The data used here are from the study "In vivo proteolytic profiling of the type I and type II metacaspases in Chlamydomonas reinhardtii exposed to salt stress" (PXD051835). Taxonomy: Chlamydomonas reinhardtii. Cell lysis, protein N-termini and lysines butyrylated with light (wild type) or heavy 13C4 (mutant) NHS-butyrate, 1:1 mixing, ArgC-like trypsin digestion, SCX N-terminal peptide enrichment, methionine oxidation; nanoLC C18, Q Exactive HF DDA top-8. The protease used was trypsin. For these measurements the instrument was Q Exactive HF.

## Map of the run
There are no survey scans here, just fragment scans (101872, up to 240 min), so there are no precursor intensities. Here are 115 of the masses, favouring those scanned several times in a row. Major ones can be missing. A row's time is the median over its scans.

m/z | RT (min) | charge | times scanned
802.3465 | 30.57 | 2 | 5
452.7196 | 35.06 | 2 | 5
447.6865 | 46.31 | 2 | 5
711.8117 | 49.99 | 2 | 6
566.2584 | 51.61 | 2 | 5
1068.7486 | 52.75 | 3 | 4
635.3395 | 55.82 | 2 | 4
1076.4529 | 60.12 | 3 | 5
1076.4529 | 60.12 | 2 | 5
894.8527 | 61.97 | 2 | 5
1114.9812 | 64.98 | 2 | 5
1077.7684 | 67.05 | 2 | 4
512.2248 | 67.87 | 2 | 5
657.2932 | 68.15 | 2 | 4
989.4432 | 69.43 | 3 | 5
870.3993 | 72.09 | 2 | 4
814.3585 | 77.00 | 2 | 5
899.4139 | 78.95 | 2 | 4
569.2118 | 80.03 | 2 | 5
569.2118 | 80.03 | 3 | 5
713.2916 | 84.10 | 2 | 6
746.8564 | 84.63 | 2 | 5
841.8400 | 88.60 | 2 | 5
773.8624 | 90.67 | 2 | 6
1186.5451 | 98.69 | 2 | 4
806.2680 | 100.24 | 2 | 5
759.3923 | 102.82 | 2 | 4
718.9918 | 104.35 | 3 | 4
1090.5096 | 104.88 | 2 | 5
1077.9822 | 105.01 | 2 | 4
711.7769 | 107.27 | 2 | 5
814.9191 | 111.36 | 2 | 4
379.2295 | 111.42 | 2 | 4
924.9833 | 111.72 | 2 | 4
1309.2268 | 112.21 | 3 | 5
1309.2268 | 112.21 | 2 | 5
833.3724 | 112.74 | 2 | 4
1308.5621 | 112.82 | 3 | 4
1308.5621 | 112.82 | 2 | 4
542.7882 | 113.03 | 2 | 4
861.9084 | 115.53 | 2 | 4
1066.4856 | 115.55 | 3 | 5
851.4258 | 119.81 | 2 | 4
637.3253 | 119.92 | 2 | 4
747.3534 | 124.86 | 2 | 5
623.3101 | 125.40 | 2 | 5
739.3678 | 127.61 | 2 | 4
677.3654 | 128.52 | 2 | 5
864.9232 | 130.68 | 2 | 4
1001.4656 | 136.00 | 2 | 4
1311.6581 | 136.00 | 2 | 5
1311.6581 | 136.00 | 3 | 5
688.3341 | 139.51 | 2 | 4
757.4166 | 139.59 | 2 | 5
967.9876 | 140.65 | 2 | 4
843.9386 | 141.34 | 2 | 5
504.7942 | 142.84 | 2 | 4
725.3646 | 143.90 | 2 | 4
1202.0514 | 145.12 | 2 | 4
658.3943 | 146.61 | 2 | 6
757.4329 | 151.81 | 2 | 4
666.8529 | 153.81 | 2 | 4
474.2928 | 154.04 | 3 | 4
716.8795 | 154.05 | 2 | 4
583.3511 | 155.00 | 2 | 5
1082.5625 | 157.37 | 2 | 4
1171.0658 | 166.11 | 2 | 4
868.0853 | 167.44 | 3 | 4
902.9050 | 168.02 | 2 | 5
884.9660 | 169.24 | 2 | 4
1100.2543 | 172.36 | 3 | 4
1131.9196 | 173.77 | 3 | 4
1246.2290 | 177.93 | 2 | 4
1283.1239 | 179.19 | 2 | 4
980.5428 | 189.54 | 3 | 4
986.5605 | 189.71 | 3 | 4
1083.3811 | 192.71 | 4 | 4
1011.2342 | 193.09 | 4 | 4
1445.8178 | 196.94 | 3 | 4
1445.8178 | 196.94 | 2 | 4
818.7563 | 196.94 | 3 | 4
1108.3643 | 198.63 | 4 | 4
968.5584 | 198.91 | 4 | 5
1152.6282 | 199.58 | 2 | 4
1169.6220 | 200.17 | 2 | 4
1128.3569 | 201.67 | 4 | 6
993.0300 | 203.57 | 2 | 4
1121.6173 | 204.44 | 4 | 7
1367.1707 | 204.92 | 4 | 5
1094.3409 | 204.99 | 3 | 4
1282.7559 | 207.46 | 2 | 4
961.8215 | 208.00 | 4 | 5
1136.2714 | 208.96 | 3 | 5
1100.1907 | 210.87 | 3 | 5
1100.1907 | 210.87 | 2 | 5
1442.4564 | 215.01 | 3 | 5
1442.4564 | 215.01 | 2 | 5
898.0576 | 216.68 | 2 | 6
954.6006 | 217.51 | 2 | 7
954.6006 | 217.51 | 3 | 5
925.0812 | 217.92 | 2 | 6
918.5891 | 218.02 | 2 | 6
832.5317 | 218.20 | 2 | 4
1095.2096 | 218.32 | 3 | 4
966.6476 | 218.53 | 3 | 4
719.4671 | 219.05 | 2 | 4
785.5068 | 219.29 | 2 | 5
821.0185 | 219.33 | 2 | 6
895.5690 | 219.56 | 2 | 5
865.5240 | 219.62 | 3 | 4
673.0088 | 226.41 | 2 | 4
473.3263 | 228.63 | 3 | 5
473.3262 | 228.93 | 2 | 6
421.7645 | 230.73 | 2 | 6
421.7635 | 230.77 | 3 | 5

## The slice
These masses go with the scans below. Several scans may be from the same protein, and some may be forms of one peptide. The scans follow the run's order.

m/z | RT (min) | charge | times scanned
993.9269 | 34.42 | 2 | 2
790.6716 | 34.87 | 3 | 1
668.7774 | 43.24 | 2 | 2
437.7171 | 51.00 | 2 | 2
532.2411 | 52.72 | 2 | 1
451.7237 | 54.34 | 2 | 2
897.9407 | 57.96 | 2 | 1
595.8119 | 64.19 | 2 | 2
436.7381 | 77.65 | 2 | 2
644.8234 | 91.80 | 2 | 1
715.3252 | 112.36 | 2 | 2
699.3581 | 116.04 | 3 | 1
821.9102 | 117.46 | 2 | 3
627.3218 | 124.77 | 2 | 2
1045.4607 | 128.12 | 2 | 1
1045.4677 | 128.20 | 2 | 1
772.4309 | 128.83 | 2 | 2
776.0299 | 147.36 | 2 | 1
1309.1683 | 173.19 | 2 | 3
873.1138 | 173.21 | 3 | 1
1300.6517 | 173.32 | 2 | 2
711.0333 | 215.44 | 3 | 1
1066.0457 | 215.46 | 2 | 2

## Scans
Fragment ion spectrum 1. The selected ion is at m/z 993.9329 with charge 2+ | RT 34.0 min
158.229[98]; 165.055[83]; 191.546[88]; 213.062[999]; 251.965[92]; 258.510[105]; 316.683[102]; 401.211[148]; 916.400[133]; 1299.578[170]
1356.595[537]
Potential peptides:
- DSGNGAGAGPGSAAANGSGEPER selected as M+1 (50%)
- DSGN[+0.9840]GAGAGPGSAAANGSGEPER (10%)
- anything else (40%)
Either deamidation, or the instrument picked a heavier isotope.
From: Kri1-like C-terminal domain-containing protein (CHLRE_10g441450v5, A0A2K3DAJ4), if the peptide is right
What each peak is (first sequence):
401.21,y3
916.40,y9
1299.58,y14
1356.60,y15

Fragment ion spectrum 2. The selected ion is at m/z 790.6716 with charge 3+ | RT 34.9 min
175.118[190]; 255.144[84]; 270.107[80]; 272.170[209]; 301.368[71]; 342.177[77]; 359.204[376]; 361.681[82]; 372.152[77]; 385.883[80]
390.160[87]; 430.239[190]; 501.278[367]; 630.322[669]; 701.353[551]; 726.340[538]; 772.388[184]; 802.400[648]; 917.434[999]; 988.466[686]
Potential peptides:
- GSSGTSGSSGSSGSGGGGAADTAEAASPR (90%)
From: tRNA (guanine(46)-N(7))-methyltransferase (CHLRE_04g213500v5, A0A2K3DTW5)
What each peak is:
175.12,y1
272.17,y2
359.20,y3
430.24,y4
501.28,y5
630.32,y6
701.35,y7
802.40,y8
917.43,y9
988.47,y10
390.16,b5
255.14,y2-NH3
342.18,y3-NH3
372.15,b5-H2O

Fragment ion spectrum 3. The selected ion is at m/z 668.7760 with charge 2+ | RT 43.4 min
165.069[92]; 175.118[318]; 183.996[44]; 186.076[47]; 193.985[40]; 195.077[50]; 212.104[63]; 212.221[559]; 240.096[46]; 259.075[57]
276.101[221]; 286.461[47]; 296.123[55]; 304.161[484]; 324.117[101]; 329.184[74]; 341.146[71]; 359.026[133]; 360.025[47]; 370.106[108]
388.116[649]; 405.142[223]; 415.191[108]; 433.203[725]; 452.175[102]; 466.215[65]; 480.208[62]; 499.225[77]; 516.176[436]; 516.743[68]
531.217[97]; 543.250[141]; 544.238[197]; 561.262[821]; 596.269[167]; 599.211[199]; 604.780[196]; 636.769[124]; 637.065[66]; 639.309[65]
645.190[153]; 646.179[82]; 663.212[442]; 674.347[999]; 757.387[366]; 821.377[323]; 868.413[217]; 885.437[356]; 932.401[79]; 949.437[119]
Potential peptides:
- [-17.0265]-QEM[+15.9949]QM[+15.9949]LQEER (99%)
From: Uncharacterized protein (CHLRE_12g525150v5, A0A2K3D4C3)
What each peak is:
175.12,y1
304.16,y2
433.20,y3
561.26,y4
674.35,y5
821.38,y6
949.44,y7
388.12,b3
516.18,b4
663.21,b5
415.19,y3-H2O
543.25,y4-H2O
544.24,y4-NH3
757.39,y6-CH4SO
885.44,y7-CH4SO
932.40,y7-NH3
466.22,y7-H2O++
324.12,b3-CH4SO
370.11,b3-H2O
452.18,b4-CH4SO
599.21,b5-CH4SO
646.18,b5-NH3
276.10,int. M[+15.9949]Q
405.14,int. EM[+15.9949]Q

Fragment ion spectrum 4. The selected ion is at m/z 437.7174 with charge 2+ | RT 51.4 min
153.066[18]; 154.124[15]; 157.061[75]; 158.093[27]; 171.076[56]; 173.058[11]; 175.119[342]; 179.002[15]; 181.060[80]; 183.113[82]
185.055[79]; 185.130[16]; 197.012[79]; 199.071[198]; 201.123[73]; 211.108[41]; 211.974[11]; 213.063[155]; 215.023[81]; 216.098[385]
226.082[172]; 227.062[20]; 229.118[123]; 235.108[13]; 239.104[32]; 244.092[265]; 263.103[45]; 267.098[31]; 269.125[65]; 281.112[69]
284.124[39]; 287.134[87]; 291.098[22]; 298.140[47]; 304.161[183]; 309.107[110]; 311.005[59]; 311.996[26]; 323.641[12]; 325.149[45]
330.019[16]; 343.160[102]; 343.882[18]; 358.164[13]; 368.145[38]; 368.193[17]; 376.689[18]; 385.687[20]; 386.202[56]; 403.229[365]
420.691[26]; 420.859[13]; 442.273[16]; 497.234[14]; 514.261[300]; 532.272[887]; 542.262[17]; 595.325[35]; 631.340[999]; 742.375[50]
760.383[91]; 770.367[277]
Potential peptides:
- NEVEVER (98%)
From: Uncharacterized protein (CHLRE_17g734500v5, A8IW47)
What each peak is:
175.12,y1
304.16,y2
403.23,y3
532.27,y4
631.34,y5
760.38,y6
244.09,b2
343.16,b3
158.09,y1-NH3
287.13,y2-NH3
386.20,y3-NH3
514.26,y4-H2O
742.38,y6-H2O
226.08,b2-H2O
325.15,b3-H2O
216.10,a2
201.12,int. EV-CO
211.11,int. EV-H2O
229.12,int. EV

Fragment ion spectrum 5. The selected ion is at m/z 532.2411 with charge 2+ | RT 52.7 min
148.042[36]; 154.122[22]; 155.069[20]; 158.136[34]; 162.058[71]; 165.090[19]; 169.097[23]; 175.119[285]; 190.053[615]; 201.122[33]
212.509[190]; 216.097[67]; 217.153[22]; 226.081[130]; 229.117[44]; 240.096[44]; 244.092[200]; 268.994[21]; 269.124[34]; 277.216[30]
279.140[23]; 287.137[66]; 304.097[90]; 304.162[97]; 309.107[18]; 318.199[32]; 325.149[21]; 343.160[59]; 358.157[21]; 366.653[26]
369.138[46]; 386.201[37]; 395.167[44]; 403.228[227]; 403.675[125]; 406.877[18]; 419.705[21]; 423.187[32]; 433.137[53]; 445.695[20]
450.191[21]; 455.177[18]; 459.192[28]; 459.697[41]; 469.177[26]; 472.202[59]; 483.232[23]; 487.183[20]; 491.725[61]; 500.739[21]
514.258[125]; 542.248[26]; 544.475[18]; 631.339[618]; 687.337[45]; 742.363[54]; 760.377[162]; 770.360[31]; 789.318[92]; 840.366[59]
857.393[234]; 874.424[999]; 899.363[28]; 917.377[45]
Against scan 4, the neutral mass is about 189.05 Da heavier. Recurring here: that scan's y1, y2, y3, y5 and y6. Moved by the same mass: that scan's b2 to 433.14 (b3 here).
Potential peptides:
- [+42.0106]-M[+15.9949]NEVEVER (99%)
From: Uncharacterized protein (CHLRE_17g734500v5, A8IW47)
What each peak is:
175.12,y1
304.16,y2
403.23,y3
631.34,y5
760.38,y6
874.42,y7
190.05,b1
304.10,b2
433.14,b3
287.14,y2-NH3
386.20,y3-NH3
514.26,y4-H2O
742.36,y6-H2O
857.39,y7-NH3
240.10,b2-CH4SO
369.14,b3-CH4SO
162.06,a1
201.12,int. EV-CO
216.10,int. NE-CO
226.08,int. NE-H2O
229.12,int. EV
244.09,int. NE
325.15,int. NEV-H2O
343.16,int. NEV
358.16,int. EVE
472.20,int. NEVE

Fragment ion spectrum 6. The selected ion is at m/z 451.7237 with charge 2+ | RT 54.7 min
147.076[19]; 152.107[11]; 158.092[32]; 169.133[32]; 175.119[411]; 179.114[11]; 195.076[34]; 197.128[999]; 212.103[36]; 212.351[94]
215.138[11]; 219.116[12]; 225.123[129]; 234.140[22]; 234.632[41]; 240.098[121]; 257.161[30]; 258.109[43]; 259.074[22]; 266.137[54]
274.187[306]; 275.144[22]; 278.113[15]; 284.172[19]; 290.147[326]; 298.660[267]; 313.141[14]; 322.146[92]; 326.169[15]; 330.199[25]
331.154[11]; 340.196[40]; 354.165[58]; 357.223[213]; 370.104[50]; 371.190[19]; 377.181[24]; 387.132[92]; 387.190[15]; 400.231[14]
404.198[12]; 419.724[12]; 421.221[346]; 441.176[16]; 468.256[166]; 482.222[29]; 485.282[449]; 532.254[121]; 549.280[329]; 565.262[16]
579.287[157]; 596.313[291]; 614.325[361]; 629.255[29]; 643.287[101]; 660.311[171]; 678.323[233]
Potential peptides:
- [-17.0265]-QIEQM[+15.9949]VR (99%)
From: Uncharacterized protein (CHLRE_17g734500v5, A8IW47)
What each peak is:
175.12,y1
274.19,y2
421.22,y3
549.28,y4
275.14,y4++
678.32,y5
225.12,b2
354.17,b3
482.22,b4
629.26,b5
158.09,y1-NH3
257.16,y2-NH3
357.22,y3-CH4SO
404.20,y3-NH3
485.28,y4-CH4SO
532.25,y4-NH3
614.33,y5-CH4SO
660.31,y5-H2O
331.15,y5-NH3++
565.26,b5-CH4SO
197.13,a2
326.17,a3
419.72,precursor-CH4SO++
240.10,int. EQ-H2O
258.11,int. EQ
371.19,int. IEQ

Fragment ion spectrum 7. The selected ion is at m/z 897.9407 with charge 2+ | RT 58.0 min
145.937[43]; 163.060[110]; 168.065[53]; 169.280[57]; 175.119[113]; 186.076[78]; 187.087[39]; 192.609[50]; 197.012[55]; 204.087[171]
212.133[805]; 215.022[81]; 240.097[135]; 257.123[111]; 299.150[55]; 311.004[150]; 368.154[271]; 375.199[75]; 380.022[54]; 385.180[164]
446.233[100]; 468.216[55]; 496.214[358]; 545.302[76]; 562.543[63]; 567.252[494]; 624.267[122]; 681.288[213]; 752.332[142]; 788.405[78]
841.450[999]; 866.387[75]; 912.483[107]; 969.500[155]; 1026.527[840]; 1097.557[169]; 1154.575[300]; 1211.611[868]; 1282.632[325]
Potential peptides:
- QQQQAGGAGGAPAGAVAAER (99%)
From: RRM domain-containing protein (CHLRE_09g398030v5, A0A2K3DEQ3)
What each peak is:
175.12,y1
375.20,y3
446.23,y4
545.30,y5
841.45,y9
912.48,y10
969.50,y11
1026.53,y12
1097.56,y13
1154.58,y14
1211.61,y15
1282.63,y16
257.12,b2
385.18,b3
240.10,b2-NH3
368.15,b3-NH3
496.21,b4-NH3
567.25,b5-NH3
624.27,b6-NH3
681.29,b7-NH3
752.33,b8-NH3
866.39,b10-NH3

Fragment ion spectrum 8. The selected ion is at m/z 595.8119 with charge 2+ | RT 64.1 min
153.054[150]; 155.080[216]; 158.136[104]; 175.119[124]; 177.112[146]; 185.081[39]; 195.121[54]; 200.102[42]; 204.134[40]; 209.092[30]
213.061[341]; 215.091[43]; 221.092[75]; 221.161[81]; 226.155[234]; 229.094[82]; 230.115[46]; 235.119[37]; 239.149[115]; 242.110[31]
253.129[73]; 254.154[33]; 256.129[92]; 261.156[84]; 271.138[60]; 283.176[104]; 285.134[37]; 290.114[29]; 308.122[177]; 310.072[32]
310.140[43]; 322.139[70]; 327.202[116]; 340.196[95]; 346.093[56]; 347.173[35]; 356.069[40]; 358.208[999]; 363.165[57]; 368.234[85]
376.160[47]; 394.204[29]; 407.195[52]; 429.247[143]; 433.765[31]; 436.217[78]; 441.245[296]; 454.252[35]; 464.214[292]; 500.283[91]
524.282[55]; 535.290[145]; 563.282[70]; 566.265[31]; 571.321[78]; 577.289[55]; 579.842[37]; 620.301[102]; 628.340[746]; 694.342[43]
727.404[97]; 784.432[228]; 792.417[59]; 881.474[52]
Potential peptides:
- [-17.0265]-QPTPGVGAAAPGGK (99%)
From: Homeobox domain-containing protein (CHLRE_03g174500v5, A0A2K3DXB3)
What each peak is:
204.13,y2
261.16,y3
358.21,y4
429.25,y5
500.28,y6
571.32,y7
628.34,y8
727.40,y9
784.43,y10
881.47,y11
441.25,y11++
209.09,b2
310.14,b3
407.20,b4
464.21,b5
563.28,b6
620.30,b7
340.20,y4-H2O
436.22,a5
535.29,a6
155.08,int. PG
200.10,int. GAA
256.13,int. TPG
271.14,int. GAAA

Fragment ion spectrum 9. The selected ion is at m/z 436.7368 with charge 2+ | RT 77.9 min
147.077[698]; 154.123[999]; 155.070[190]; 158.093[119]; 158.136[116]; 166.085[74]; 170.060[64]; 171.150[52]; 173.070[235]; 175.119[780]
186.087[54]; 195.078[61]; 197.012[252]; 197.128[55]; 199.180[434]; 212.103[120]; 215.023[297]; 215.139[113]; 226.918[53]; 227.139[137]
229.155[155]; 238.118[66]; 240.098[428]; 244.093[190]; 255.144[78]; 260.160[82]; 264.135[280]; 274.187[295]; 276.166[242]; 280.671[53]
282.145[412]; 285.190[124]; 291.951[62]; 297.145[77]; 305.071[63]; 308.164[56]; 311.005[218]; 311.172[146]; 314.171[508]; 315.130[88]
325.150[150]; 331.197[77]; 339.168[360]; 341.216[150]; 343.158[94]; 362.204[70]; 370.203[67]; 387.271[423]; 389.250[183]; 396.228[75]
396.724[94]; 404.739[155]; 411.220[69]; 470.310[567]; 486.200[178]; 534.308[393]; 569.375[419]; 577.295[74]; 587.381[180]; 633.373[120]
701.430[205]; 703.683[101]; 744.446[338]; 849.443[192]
Potential peptides:
- [-17.0265]-QQVM[+15.9949]LVR (99%)
From: RRM domain-containing protein (CHLRE_01g024200v5, A0A2K3E6B7)
What each peak is:
175.12,y1
274.19,y2
387.27,y3
534.31,y4
633.37,y5
240.10,b2
339.17,b3
486.20,b4
158.09,y1-NH3
470.31,y4-CH4SO
569.38,y5-CH4SO
212.10,a2
311.17,a3
404.74,precursor-CH4SO++

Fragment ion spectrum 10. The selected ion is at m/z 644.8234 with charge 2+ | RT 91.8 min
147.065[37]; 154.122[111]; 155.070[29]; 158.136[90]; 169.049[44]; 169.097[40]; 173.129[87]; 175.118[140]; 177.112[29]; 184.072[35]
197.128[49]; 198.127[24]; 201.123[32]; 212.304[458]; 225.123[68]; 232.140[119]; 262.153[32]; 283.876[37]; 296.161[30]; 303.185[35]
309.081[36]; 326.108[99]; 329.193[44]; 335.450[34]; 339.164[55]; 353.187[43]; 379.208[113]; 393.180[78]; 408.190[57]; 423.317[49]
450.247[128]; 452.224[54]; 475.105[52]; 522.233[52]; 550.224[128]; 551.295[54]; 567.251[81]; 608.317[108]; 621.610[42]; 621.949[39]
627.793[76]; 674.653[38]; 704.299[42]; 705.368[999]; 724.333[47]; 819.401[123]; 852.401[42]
Potential peptides:
- QLNNNPGTAFGR (99%)
From: RRM domain-containing protein (CHLRE_02g104650v5, A0A2K3E2H4)
What each peak is:
175.12,y1
232.14,y2
379.21,y3
450.25,y4
551.30,y5
608.32,y6
705.37,y7
353.19,y7++
819.40,y8
225.12,b2-NH3
339.16,b3-NH3
452.22,b4-H2O
567.25,b5-NH3

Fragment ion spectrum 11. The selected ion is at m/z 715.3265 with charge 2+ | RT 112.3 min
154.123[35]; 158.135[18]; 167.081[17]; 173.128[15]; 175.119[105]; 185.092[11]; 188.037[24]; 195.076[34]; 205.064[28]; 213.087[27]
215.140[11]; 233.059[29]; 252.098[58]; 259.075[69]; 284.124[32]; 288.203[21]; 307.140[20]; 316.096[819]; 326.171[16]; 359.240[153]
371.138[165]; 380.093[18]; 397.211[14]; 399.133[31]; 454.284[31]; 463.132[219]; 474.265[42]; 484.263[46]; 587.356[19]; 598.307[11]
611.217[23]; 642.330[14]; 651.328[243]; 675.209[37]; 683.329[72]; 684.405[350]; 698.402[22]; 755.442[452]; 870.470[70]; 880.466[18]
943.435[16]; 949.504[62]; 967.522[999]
Potential peptides:
- [-17.0265]-QM[+15.9949]GM[+15.9949]PDAPLDALR (99%)
From: STI1 domain-containing protein (CHLRE_02g092550v5, A0A2K3E1C5)
What each peak is:
175.12,y1
288.20,y2
359.24,y3
474.27,y4
587.36,y5
684.41,y6
755.44,y7
870.47,y8
967.52,y9
484.26,y9++
259.08,b2
316.10,b3
463.13,b4
675.21,b6
949.50,y9-H2O
195.08,b2-CH4SO
252.10,b3-CH4SO
399.13,b4-CH4SO
611.22,b6-CH4SO
683.33,precursor-CH4SO++
185.09,int. PD-CO
205.06,int. M[+15.9949]G
213.09,int. PD
284.12,int. PDA
326.17,int. PLD
397.21,int. DAPL

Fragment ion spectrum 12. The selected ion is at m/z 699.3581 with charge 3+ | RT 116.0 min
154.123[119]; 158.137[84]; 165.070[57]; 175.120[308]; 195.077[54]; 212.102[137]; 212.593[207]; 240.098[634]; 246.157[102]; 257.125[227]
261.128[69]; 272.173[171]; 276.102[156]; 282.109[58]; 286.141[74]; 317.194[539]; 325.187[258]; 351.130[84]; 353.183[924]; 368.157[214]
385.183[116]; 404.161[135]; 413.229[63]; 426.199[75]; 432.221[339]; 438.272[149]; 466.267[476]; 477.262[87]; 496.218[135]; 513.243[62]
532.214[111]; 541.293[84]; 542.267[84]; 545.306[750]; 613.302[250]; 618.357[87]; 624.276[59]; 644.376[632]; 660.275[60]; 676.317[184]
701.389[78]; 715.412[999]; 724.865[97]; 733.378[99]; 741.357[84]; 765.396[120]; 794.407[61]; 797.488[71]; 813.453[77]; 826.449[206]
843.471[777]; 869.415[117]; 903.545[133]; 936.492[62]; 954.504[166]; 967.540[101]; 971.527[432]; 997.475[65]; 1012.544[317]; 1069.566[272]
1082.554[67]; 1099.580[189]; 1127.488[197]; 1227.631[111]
Potential peptides:
- [-17.0265]-QQLLM[+15.9949]QQQQQQAVLDAAR (99%)
From: Homeobox domain-containing protein (CHLRE_03g174500v5, A0A2K3DXB3)
What each peak is:
175.12,y1
246.16,y2
317.19,y3
432.22,y4
545.31,y5
644.38,y6
715.41,y7
843.47,y8
971.53,y9
1099.58,y10
1227.63,y11
240.10,b2
353.18,b3
466.27,b4
613.30,b5
741.36,b6
869.42,b7
997.48,b8
826.45,y8-NH3
413.23,y8-H2O++
954.50,y9-NH3
477.26,y9-H2O++
1082.55,y10-NH3
541.29,y10-H2O++
733.38,y13-H2O++
212.10,a2
325.19,a3
438.27,a4
257.13,int. QQ
261.13,int. LM[+15.9949]
276.10,int. M[+15.9949]Q
385.18,int. QQQ
404.16,int. M[+15.9949]QQ
513.24,int. QQQQ

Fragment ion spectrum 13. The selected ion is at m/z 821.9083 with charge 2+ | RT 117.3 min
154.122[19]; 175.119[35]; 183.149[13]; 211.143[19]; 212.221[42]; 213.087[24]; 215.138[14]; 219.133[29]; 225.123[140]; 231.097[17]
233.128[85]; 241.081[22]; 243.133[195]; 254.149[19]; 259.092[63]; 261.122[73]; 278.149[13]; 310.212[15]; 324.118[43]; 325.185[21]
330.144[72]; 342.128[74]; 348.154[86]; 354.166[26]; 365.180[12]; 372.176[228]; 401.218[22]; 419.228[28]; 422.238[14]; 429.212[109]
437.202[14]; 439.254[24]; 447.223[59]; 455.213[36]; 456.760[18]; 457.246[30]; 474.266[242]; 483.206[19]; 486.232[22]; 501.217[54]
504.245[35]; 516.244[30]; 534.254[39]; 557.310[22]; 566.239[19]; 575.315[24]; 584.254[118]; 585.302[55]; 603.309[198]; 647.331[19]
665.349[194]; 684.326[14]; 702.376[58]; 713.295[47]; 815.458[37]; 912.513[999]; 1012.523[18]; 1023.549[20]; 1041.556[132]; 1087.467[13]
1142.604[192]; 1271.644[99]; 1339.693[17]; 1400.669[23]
Potential peptides:
- [+42.0106]-SLEETEPLVEPTTR (99%)
From: PDZ domain-containing protein (CHLRE_03g180650v5, A0A2K3DXQ8)
What each peak is:
175.12,y1
474.27,y4
603.31,y5
702.38,y6
815.46,y7
912.51,y8
456.76,y8++
1041.56,y9
1142.60,y10
1271.64,y11
243.13,b2
372.18,b3
501.22,b4
585.30,y5-H2O
1023.55,y9-H2O
225.12,b2-H2O
354.17,b3-H2O
483.21,b4-H2O
584.25,b5-H2O
713.30,b6-H2O
215.14,a2
183.15,int. PL-CO
211.14,int. PL
213.09,int. ET-H2O
231.10,int. ET
241.08,int. EE-H2O
259.09,int. EE
310.21,int. PLV
439.25,int. EPLV

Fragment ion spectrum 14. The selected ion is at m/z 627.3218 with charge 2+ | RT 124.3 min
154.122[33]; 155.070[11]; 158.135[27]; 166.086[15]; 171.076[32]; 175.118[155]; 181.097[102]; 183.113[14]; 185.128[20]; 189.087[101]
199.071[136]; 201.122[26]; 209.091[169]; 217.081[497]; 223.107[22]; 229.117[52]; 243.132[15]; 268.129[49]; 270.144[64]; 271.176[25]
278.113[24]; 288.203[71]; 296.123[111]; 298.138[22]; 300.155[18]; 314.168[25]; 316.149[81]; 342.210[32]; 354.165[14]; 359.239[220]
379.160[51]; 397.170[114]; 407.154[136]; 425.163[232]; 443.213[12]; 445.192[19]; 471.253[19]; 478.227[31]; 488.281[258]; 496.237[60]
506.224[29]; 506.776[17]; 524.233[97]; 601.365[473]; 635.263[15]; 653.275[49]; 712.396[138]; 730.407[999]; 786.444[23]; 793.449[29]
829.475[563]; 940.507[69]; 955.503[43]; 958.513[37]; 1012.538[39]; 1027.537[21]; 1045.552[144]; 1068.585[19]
Potential peptides:
- [-17.0265]-QPSEVELEALR (99%)
From: NAD(P)H dehydrogenase (quinone) (CHLRE_10g456000v5, A8I0H0)
What each peak is:
175.12,y1
288.20,y2
359.24,y3
488.28,y4
601.37,y5
730.41,y6
829.48,y7
958.51,y8
1045.55,y9
209.09,b2
296.12,b3
425.16,b4
524.23,b5
653.28,b6
271.18,y2-NH3
342.21,y3-NH3
471.25,y4-NH3
712.40,y6-H2O
940.51,y8-H2O
1027.54,y9-H2O
278.11,b3-H2O
407.15,b4-H2O
506.22,b5-H2O
635.26,b6-H2O
181.10,a2
268.13,a3
397.17,a4
496.24,a5
185.13,int. AL
189.09,int. SE-CO
199.07,int. SE-H2O
201.12,int. EV-CO
217.08,int. SE
229.12,int. EV
243.13,int. EL
298.14,int. SEV-H2O
314.17,int. LEA
316.15,int. SEV
443.21,int. ELEA
445.19,int. SEVE

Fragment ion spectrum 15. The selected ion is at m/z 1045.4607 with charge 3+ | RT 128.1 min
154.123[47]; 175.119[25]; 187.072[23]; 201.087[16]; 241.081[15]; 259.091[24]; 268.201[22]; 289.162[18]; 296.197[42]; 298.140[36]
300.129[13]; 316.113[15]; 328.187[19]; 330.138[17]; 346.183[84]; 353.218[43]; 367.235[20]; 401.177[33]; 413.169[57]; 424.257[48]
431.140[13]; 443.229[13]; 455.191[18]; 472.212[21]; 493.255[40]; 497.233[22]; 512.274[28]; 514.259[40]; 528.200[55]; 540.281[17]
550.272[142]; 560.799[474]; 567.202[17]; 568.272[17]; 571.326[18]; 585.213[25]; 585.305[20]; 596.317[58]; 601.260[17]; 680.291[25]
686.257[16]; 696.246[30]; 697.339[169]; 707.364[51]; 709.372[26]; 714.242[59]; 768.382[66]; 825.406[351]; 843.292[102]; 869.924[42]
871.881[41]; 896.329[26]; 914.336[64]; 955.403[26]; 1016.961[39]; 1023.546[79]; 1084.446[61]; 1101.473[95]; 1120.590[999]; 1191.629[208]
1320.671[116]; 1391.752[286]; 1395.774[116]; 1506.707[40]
Potential peptides:
- ITNNAAEEEEPAEDDGEEAPK[+70.0419]GAFGFGGGR (90%)
From: Plastid lipid-associated protein/fibrillin conserved domain-containing protein (CHLRE_07g325736v5, A0A2K3DJF7)
What each peak is:
175.12,y1
289.16,y3
346.18,y4
493.26,y5
550.27,y6
697.34,y7
768.38,y8
825.41,y9
1023.55,y10
512.27,y10++
1120.59,y11
560.80,y11++
1191.63,y12
596.32,y12++
1320.67,y13
1506.71,y15
443.23,b4
514.26,b5
585.31,b6
1101.47,b10
497.23,b5-NH3
568.27,b6-NH3
955.40,b9-NH3
1084.45,b10-NH3
187.07,int. GE
201.09,int. AE
241.08,int. EE-H2O
259.09,int. EE
268.20,int. PK[+70.0419]-CO
296.20,int. PK[+70.0419]
298.14,int. EPA
300.13,int. NNA
316.11,int. AED
330.14,int. TNN
353.22,int. PK[+70.0419]G
367.24,int. APK[+70.0419]
401.18,int. TNNA
413.17,int. PAED
424.26,int. APK[+70.0419]G
431.14,int. AEDD
571.33,int. PK[+70.0419]GAF
585.21,int. PAEDDG

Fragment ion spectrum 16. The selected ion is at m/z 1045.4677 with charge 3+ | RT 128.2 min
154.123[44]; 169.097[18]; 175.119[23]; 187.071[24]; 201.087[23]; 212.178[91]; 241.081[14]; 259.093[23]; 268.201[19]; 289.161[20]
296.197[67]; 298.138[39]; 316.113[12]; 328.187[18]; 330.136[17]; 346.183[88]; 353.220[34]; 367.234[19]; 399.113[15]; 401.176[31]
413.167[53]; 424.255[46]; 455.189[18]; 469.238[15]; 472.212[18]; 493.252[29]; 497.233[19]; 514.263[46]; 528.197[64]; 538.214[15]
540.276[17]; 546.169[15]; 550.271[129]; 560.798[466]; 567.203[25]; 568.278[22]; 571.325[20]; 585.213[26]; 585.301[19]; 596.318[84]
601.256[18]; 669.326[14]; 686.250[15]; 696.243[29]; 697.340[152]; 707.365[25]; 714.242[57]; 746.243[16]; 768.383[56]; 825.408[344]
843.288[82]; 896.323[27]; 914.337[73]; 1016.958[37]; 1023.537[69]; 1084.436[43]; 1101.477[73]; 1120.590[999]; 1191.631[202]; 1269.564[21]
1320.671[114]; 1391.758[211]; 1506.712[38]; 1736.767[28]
Same precursor as scan 15 and at about the same time. Shared peaks include that scan's y9, y10, y11, y11++, y12, y12++, y13 and y15.
Potential peptides:
- ITNNAAEEEEPAEDDGEEAPK[+70.0419]GAFGFGGGR (90%)
From: Plastid lipid-associated protein/fibrillin conserved domain-containing protein (CHLRE_07g325736v5, A0A2K3DJF7)
What each peak is:
175.12,y1
289.16,y3
346.18,y4
493.25,y5
550.27,y6
697.34,y7
768.38,y8
825.41,y9
1023.54,y10
1120.59,y11
560.80,y11++
1191.63,y12
596.32,y12++
1320.67,y13
1506.71,y15
1736.77,y17
514.26,b5
585.30,b6
1101.48,b10
1269.56,b12
497.23,b5-NH3
568.28,b6-NH3
1084.44,b10-NH3
169.10,int. PA
187.07,int. GE
201.09,int. AE
241.08,int. EE-H2O
259.09,int. EE
268.20,int. PK[+70.0419]-CO
296.20,int. PK[+70.0419]
298.14,int. EPA
316.11,int. AED
353.22,int. PK[+70.0419]G
367.23,int. APK[+70.0419]
401.18,int. TNNA
413.17,int. PAED
424.26,int. APK[+70.0419]G
528.20,int. PAEDD
571.33,int. PK[+70.0419]GAF
585.21,int. PAEDDG

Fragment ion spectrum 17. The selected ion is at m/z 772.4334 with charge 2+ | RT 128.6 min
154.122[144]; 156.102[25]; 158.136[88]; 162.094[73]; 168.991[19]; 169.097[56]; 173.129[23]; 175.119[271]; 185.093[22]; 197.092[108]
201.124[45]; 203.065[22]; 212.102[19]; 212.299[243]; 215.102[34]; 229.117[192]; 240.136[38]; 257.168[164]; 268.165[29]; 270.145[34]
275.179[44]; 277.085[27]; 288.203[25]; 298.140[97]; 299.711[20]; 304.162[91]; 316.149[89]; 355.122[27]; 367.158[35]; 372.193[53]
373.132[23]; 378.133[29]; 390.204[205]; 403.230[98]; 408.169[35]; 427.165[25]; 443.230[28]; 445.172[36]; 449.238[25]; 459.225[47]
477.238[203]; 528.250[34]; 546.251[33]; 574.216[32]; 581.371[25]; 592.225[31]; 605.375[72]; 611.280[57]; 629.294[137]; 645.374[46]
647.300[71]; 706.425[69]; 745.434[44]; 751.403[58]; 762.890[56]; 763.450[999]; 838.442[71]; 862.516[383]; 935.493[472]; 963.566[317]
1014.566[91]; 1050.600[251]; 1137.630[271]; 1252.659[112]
Potential peptides: unidentified

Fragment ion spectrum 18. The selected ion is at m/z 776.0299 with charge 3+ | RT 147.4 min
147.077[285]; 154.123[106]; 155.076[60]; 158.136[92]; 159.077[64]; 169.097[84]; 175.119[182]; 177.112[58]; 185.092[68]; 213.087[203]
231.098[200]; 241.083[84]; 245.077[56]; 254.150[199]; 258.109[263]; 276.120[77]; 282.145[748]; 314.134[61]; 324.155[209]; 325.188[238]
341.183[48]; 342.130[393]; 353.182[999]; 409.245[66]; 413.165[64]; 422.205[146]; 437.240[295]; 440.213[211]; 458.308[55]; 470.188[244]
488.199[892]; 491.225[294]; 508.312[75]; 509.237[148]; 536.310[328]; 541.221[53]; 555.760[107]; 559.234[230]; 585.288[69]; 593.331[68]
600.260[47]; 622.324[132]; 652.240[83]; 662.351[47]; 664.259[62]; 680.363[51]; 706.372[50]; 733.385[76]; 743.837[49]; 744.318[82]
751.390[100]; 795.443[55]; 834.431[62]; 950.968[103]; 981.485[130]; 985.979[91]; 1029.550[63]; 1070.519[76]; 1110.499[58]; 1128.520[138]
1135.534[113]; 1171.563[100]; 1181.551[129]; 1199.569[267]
Potential peptides:
- [-17.0265]-QAVASSLPPELVGSATEM[+15.9949]APDEQ (90%)
From: 1-acyl-sn-glycerol-3-phosphate acyltransferase CHLREDRAFT_174358 (CHLREDRAFT_174358, A8J0J0)
What each peak is:
147.08,y1
276.12,y2
488.20,y4
559.23,y5
282.15,b3
353.18,b4
440.21,b5
834.43,b9
258.11,y2-H2O
470.19,y4-H2O
541.22,y5-H2O
422.21,b5-H2O
509.24,b6-H2O
622.32,b7-H2O
254.15,a3
325.19,a4
159.08,int. AS
169.10,int. AP
185.09,int. PD-CO
213.09,int. PD
231.10,int. TE
245.08,int. DE
324.16,int. PPE
342.13,int. PDE
413.17,int. APDE
437.24,int. LPPE
536.31,int. PPELV
593.33,int. PPELVG

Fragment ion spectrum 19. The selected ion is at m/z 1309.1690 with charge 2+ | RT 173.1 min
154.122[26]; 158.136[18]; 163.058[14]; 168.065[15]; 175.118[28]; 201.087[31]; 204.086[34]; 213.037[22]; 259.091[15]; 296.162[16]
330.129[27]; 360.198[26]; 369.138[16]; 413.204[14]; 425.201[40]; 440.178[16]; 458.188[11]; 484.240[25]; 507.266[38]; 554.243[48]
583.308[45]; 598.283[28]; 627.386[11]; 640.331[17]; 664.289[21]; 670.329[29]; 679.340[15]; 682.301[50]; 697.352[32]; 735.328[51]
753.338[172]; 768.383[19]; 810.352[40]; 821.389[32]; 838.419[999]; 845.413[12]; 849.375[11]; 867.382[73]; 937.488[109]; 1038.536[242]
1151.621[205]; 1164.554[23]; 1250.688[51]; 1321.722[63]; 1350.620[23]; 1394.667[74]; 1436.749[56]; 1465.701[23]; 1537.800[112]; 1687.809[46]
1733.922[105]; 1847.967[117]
Potential peptides:
- QIAEEQAGGPVTDAVITVPAYFGQR (99%)
From: Uncharacterized protein (CHLRE_10g439900v5, A0A2K3DAF7)
What each peak is:
175.12,y1
360.20,y3
507.27,y4
670.33,y5
838.42,y7
937.49,y8
1038.54,y9
1151.62,y10
1250.69,y11
1321.72,y12
1436.75,y13
1537.80,y14
1733.92,y16
1847.97,y18
821.39,y7-NH3
296.16,b3-NH3
425.20,b4-NH3
554.24,b5-NH3
682.30,b6-NH3
753.34,b7-NH3
867.38,b9-NH3
1164.55,b12-NH3
1350.62,b14-NH3
201.09,int. AE
259.09,int. EE
330.13,int. AEE
413.20,int. PVTD
458.19,int. AEEQ
484.24,int. PVTDA
583.31,int. PVTDAV

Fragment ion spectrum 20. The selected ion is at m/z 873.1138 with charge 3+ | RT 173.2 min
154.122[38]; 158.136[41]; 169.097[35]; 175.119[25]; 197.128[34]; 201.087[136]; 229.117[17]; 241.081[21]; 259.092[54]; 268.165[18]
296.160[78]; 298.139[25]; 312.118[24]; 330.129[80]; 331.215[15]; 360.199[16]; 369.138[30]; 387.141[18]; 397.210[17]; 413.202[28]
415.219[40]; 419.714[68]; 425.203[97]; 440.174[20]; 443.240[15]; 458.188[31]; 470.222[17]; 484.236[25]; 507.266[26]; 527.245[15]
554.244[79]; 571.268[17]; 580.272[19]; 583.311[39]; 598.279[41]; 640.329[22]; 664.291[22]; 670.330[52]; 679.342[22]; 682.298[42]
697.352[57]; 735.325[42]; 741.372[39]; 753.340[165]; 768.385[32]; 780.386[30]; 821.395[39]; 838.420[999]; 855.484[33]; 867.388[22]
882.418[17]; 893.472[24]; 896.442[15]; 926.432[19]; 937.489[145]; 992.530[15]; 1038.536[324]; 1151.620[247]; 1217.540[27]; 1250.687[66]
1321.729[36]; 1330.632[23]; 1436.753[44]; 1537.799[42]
Same neutral mass as scan 19, at another charge and at about the same time. The peaks in common include that scan's y7, y8, y9, y10, y11, y12, y13 and y14.
Potential peptides:
- QIAEEQAGGPVTDAVITVPAYFGQR (99%)
From: Uncharacterized protein (CHLRE_10g439900v5, A0A2K3DAF7)
What each peak is:
175.12,y1
360.20,y3
507.27,y4
670.33,y5
741.37,y6
838.42,y7
419.71,y7++
937.49,y8
1038.54,y9
1151.62,y10
1250.69,y11
1321.73,y12
1436.75,y13
1537.80,y14
571.27,b5
821.40,y7-NH3
296.16,b3-NH3
425.20,b4-NH3
554.24,b5-NH3
682.30,b6-NH3
753.34,b7-NH3
867.39,b9-NH3
169.10,int. PA
197.13,int. PV
201.09,int. AE
241.08,int. EE-H2O
259.09,int. EE
268.17,int. VPA
312.12,int. AEE-H2O
330.13,int. AEE
413.20,int. PVTD
458.19,int. AEEQ
583.31,int. PVTDAV

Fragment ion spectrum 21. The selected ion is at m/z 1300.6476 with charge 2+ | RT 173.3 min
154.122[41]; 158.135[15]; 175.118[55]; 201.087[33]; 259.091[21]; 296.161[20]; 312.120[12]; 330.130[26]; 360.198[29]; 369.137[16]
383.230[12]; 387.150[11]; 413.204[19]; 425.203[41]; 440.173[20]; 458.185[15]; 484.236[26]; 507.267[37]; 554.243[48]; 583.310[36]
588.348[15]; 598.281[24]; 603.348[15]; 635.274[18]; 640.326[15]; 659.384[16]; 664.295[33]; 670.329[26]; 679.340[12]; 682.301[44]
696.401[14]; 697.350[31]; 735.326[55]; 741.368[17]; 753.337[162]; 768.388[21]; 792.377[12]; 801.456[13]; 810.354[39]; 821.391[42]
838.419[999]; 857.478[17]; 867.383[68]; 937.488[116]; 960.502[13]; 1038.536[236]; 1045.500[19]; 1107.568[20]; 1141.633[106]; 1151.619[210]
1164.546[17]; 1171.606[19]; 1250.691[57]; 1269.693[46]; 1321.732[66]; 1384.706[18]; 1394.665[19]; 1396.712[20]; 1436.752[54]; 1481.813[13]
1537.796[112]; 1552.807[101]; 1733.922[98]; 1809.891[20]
Against scan 20, this peptide measures about 17.04 Da lighter. Shared peaks include that scan's y7, y8, y9, y10, y11, y12, y13 and y14.
Potential peptides:
- [-17.0265]-QIAEEQAGGPVTDAVITVPAYFGQR (99%)
From: Uncharacterized protein (CHLRE_10g439900v5, A0A2K3DAF7)
What each peak is:
175.12,y1
360.20,y3
507.27,y4
670.33,y5
741.37,y6
838.42,y7
937.49,y8
1038.54,y9
1151.62,y10
1250.69,y11
1321.73,y12
1436.75,y13
1537.80,y14
1733.92,y16
296.16,b3
425.20,b4
554.24,b5
682.30,b6
753.34,b7
810.35,b8
867.38,b9
1164.55,b12
821.39,y7-NH3
664.30,b6-H2O
735.33,b7-H2O
1045.50,b11-H2O
201.09,int. AE
259.09,int. EE
312.12,int. AEE-H2O
330.13,int. AEE
387.15,int. EEQ
413.20,int. PVTD
458.19,int. AEEQ
484.24,int. PVTDA
583.31,int. PVTDAV

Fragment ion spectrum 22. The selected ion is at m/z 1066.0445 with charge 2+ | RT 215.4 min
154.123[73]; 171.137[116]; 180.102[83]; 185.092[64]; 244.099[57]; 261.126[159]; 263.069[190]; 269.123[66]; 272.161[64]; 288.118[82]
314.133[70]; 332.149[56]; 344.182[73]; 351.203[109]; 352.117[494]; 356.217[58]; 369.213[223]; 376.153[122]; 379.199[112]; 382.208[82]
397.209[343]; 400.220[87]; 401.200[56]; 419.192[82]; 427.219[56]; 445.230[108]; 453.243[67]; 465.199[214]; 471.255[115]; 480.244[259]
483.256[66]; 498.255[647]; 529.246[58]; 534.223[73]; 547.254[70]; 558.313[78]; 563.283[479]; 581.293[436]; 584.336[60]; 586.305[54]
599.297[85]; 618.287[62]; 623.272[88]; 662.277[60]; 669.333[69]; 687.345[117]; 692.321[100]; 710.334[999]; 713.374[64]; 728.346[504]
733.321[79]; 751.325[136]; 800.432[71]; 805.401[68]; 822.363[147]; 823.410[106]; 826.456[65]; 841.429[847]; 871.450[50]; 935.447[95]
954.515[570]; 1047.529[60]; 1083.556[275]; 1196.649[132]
Potential peptides:
- [-17.0265]-QATITTELIEIIAGASALM[+15.9949]DA (99%)
From: F-ATPase gamma subunit (CHLRE_15g635850v5, A0A2K3CWG2)
What each peak is:
352.12,y3
465.20,y4
623.27,y6
751.33,y8
822.36,y9
935.45,y10
397.21,b4
498.26,b5
599.30,b6
728.35,b7
841.43,b8
954.52,b9
1083.56,b10
1196.65,b11
288.12,y3-CH4SO
401.20,y4-CH4SO
733.32,y8-H2O
871.45,y10-CH4SO
379.20,b4-H2O
480.24,b5-H2O
581.29,b6-H2O
710.33,b7-H2O
823.41,b8-H2O
369.21,a4
261.13,int. LM[+15.9949]
263.07,int. M[+15.9949]D
272.16,int. SAL
344.18,int. TEL
356.22,int. ELI
376.15,int. LM[+15.9949]D
419.19,int. SALM[+15.9949]
445.23,int. ITTE

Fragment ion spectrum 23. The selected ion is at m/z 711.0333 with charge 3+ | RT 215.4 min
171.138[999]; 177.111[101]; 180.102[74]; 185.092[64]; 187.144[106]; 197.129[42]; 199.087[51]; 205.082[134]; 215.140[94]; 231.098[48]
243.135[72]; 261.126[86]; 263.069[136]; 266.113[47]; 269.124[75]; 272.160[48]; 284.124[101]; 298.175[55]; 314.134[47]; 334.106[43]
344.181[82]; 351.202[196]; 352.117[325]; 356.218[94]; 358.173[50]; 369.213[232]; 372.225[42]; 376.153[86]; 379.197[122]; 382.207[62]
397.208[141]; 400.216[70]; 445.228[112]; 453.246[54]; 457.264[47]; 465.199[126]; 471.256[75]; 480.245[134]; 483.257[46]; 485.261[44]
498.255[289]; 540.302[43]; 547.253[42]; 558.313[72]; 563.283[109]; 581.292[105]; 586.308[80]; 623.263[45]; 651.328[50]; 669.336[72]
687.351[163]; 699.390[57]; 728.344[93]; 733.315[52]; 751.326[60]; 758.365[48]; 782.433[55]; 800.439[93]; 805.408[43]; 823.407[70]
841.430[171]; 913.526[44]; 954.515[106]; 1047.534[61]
Same neutral mass as scan 22, at another charge and at about the same time. Shared peaks include scan 22's b5, b7, b8, b9, y3, y4, y6 and y8.
Potential peptides:
- [-17.0265]-QATITTELIEIIAGASALM[+15.9949]DA (99%)
From: F-ATPase gamma subunit (CHLRE_15g635850v5, A0A2K3CWG2)
What each peak is:
205.08,y2
352.12,y3
465.20,y4
623.26,y6
751.33,y8
284.12,b3
397.21,b4
498.26,b5
728.34,b7
841.43,b8
954.52,b9
334.11,y3-H2O
733.32,y8-H2O
758.37,y9-CH4SO
266.11,b3-H2O
379.20,b4-H2O
480.25,b5-H2O
581.29,b6-H2O
823.41,b8-H2O
369.21,a4
272.16,int. SAL
344.18,int. TEL
356.22,int. ELI
376.15,int. LM[+15.9949]D
445.23,int. ITTE
457.26,int. TELI
485.26,int. ELIE

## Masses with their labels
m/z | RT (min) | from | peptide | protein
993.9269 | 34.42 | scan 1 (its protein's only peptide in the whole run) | DSGNGAGAGPGSAAANGSGEPER selected as M+1 (uncertain) | Kri1-like C-terminal domain-containing protein (A0A2K3DAJ4), if the peptide is right (rests on one peptide)
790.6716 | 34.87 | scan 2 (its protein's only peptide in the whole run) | GSSGTSGSSGSSGSGGGGAADTAEAASPR | tRNA (guanine(46)-N(7))-methyltransferase (A0A2K3DTW5) (rests on one peptide)
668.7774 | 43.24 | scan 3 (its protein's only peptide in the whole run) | [-17.0265]-QEM[+15.9949]QM[+15.9949]LQEER | Uncharacterized protein (A0A2K3D4C3) (rests on one peptide)
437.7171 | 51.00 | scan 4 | NEVEVER | Uncharacterized protein (A8IW47)
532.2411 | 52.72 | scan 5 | [+42.0106]-M[+15.9949]NEVEVER | Uncharacterized protein (A8IW47)
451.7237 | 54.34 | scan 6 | [-17.0265]-QIEQM[+15.9949]VR | Uncharacterized protein (A8IW47)
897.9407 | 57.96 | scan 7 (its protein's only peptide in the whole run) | QQQQAGGAGGAPAGAVAAER | RRM domain-containing protein (A0A2K3DEQ3) (rests on one peptide)
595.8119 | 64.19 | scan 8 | [-17.0265]-QPTPGVGAAAPGGK | Homeobox domain-containing protein (A0A2K3DXB3)
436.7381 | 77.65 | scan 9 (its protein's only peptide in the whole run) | [-17.0265]-QQVM[+15.9949]LVR | RRM domain-containing protein (A0A2K3E6B7) (rests on one peptide)
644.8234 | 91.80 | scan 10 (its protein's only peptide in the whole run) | QLNNNPGTAFGR | RRM domain-containing protein (A0A2K3E2H4) (rests on one peptide)
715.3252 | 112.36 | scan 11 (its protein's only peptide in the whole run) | [-17.0265]-QM[+15.9949]GM[+15.9949]PDAPLDALR | STI1 domain-containing protein (A0A2K3E1C5) (rests on one peptide)
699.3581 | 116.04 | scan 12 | [-17.0265]-QQLLM[+15.9949]QQQQQQAVLDAAR | Homeobox domain-containing protein (A0A2K3DXB3)
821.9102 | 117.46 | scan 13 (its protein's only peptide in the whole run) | [+42.0106]-SLEETEPLVEPTTR | PDZ domain-containing protein (A0A2K3DXQ8) (rests on one peptide)
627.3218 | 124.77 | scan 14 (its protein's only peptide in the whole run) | [-17.0265]-QPSEVELEALR | NAD(P)H dehydrogenase (quinone) (A8I0H0) (rests on one peptide)
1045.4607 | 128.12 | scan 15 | ITNNAAEEEEPAEDDGEEAPK[+70.0419]GAFGFGGGR | Plastid lipid-associated protein/fibrillin conserved domain-containing protein (A0A2K3DJF7)
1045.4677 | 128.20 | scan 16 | ITNNAAEEEEPAEDDGEEAPK[+70.0419]GAFGFGGGR | Plastid lipid-associated protein/fibrillin conserved domain-containing protein (A0A2K3DJF7)
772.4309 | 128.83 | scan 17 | unknown | -
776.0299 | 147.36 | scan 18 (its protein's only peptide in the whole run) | [-17.0265]-QAVASSLPPELVGSATEM[+15.9949]APDEQ | CHLREDRAFT_174358 (rests on one peptide)
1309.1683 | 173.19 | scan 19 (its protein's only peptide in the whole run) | QIAEEQAGGPVTDAVITVPAYFGQR | Uncharacterized protein (A0A2K3DAF7) (rests on one peptide)
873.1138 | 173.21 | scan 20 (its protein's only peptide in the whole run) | QIAEEQAGGPVTDAVITVPAYFGQR | Uncharacterized protein (A0A2K3DAF7) (rests on one peptide)
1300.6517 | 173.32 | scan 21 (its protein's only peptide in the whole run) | [-17.0265]-QIAEEQAGGPVTDAVITVPAYFGQR | Uncharacterized protein (A0A2K3DAF7) (rests on one peptide)
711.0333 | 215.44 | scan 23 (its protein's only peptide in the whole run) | [-17.0265]-QATITTELIEIIAGASALM[+15.9949]DA | F-ATPase gamma subunit (A0A2K3CWG2) (rests on one peptide)
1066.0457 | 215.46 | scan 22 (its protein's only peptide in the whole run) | [-17.0265]-QATITTELIEIIAGASALM[+15.9949]DA | F-ATPase gamma subunit (A0A2K3CWG2) (rests on one peptide)

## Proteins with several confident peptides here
- Scans 4, 5 and 6: 3 peptides of Uncharacterized protein (CHLRE_17g734500v5, A8IW47). These scans cover residues 1-15 of its 232 residues.
- Scans 8 and 12: 2 peptides of Homeobox domain-containing protein (CHLRE_03g174500v5, A0A2K3DXB3). These scans cover residues 335-352 and 1712-1725 of its 1816 residues.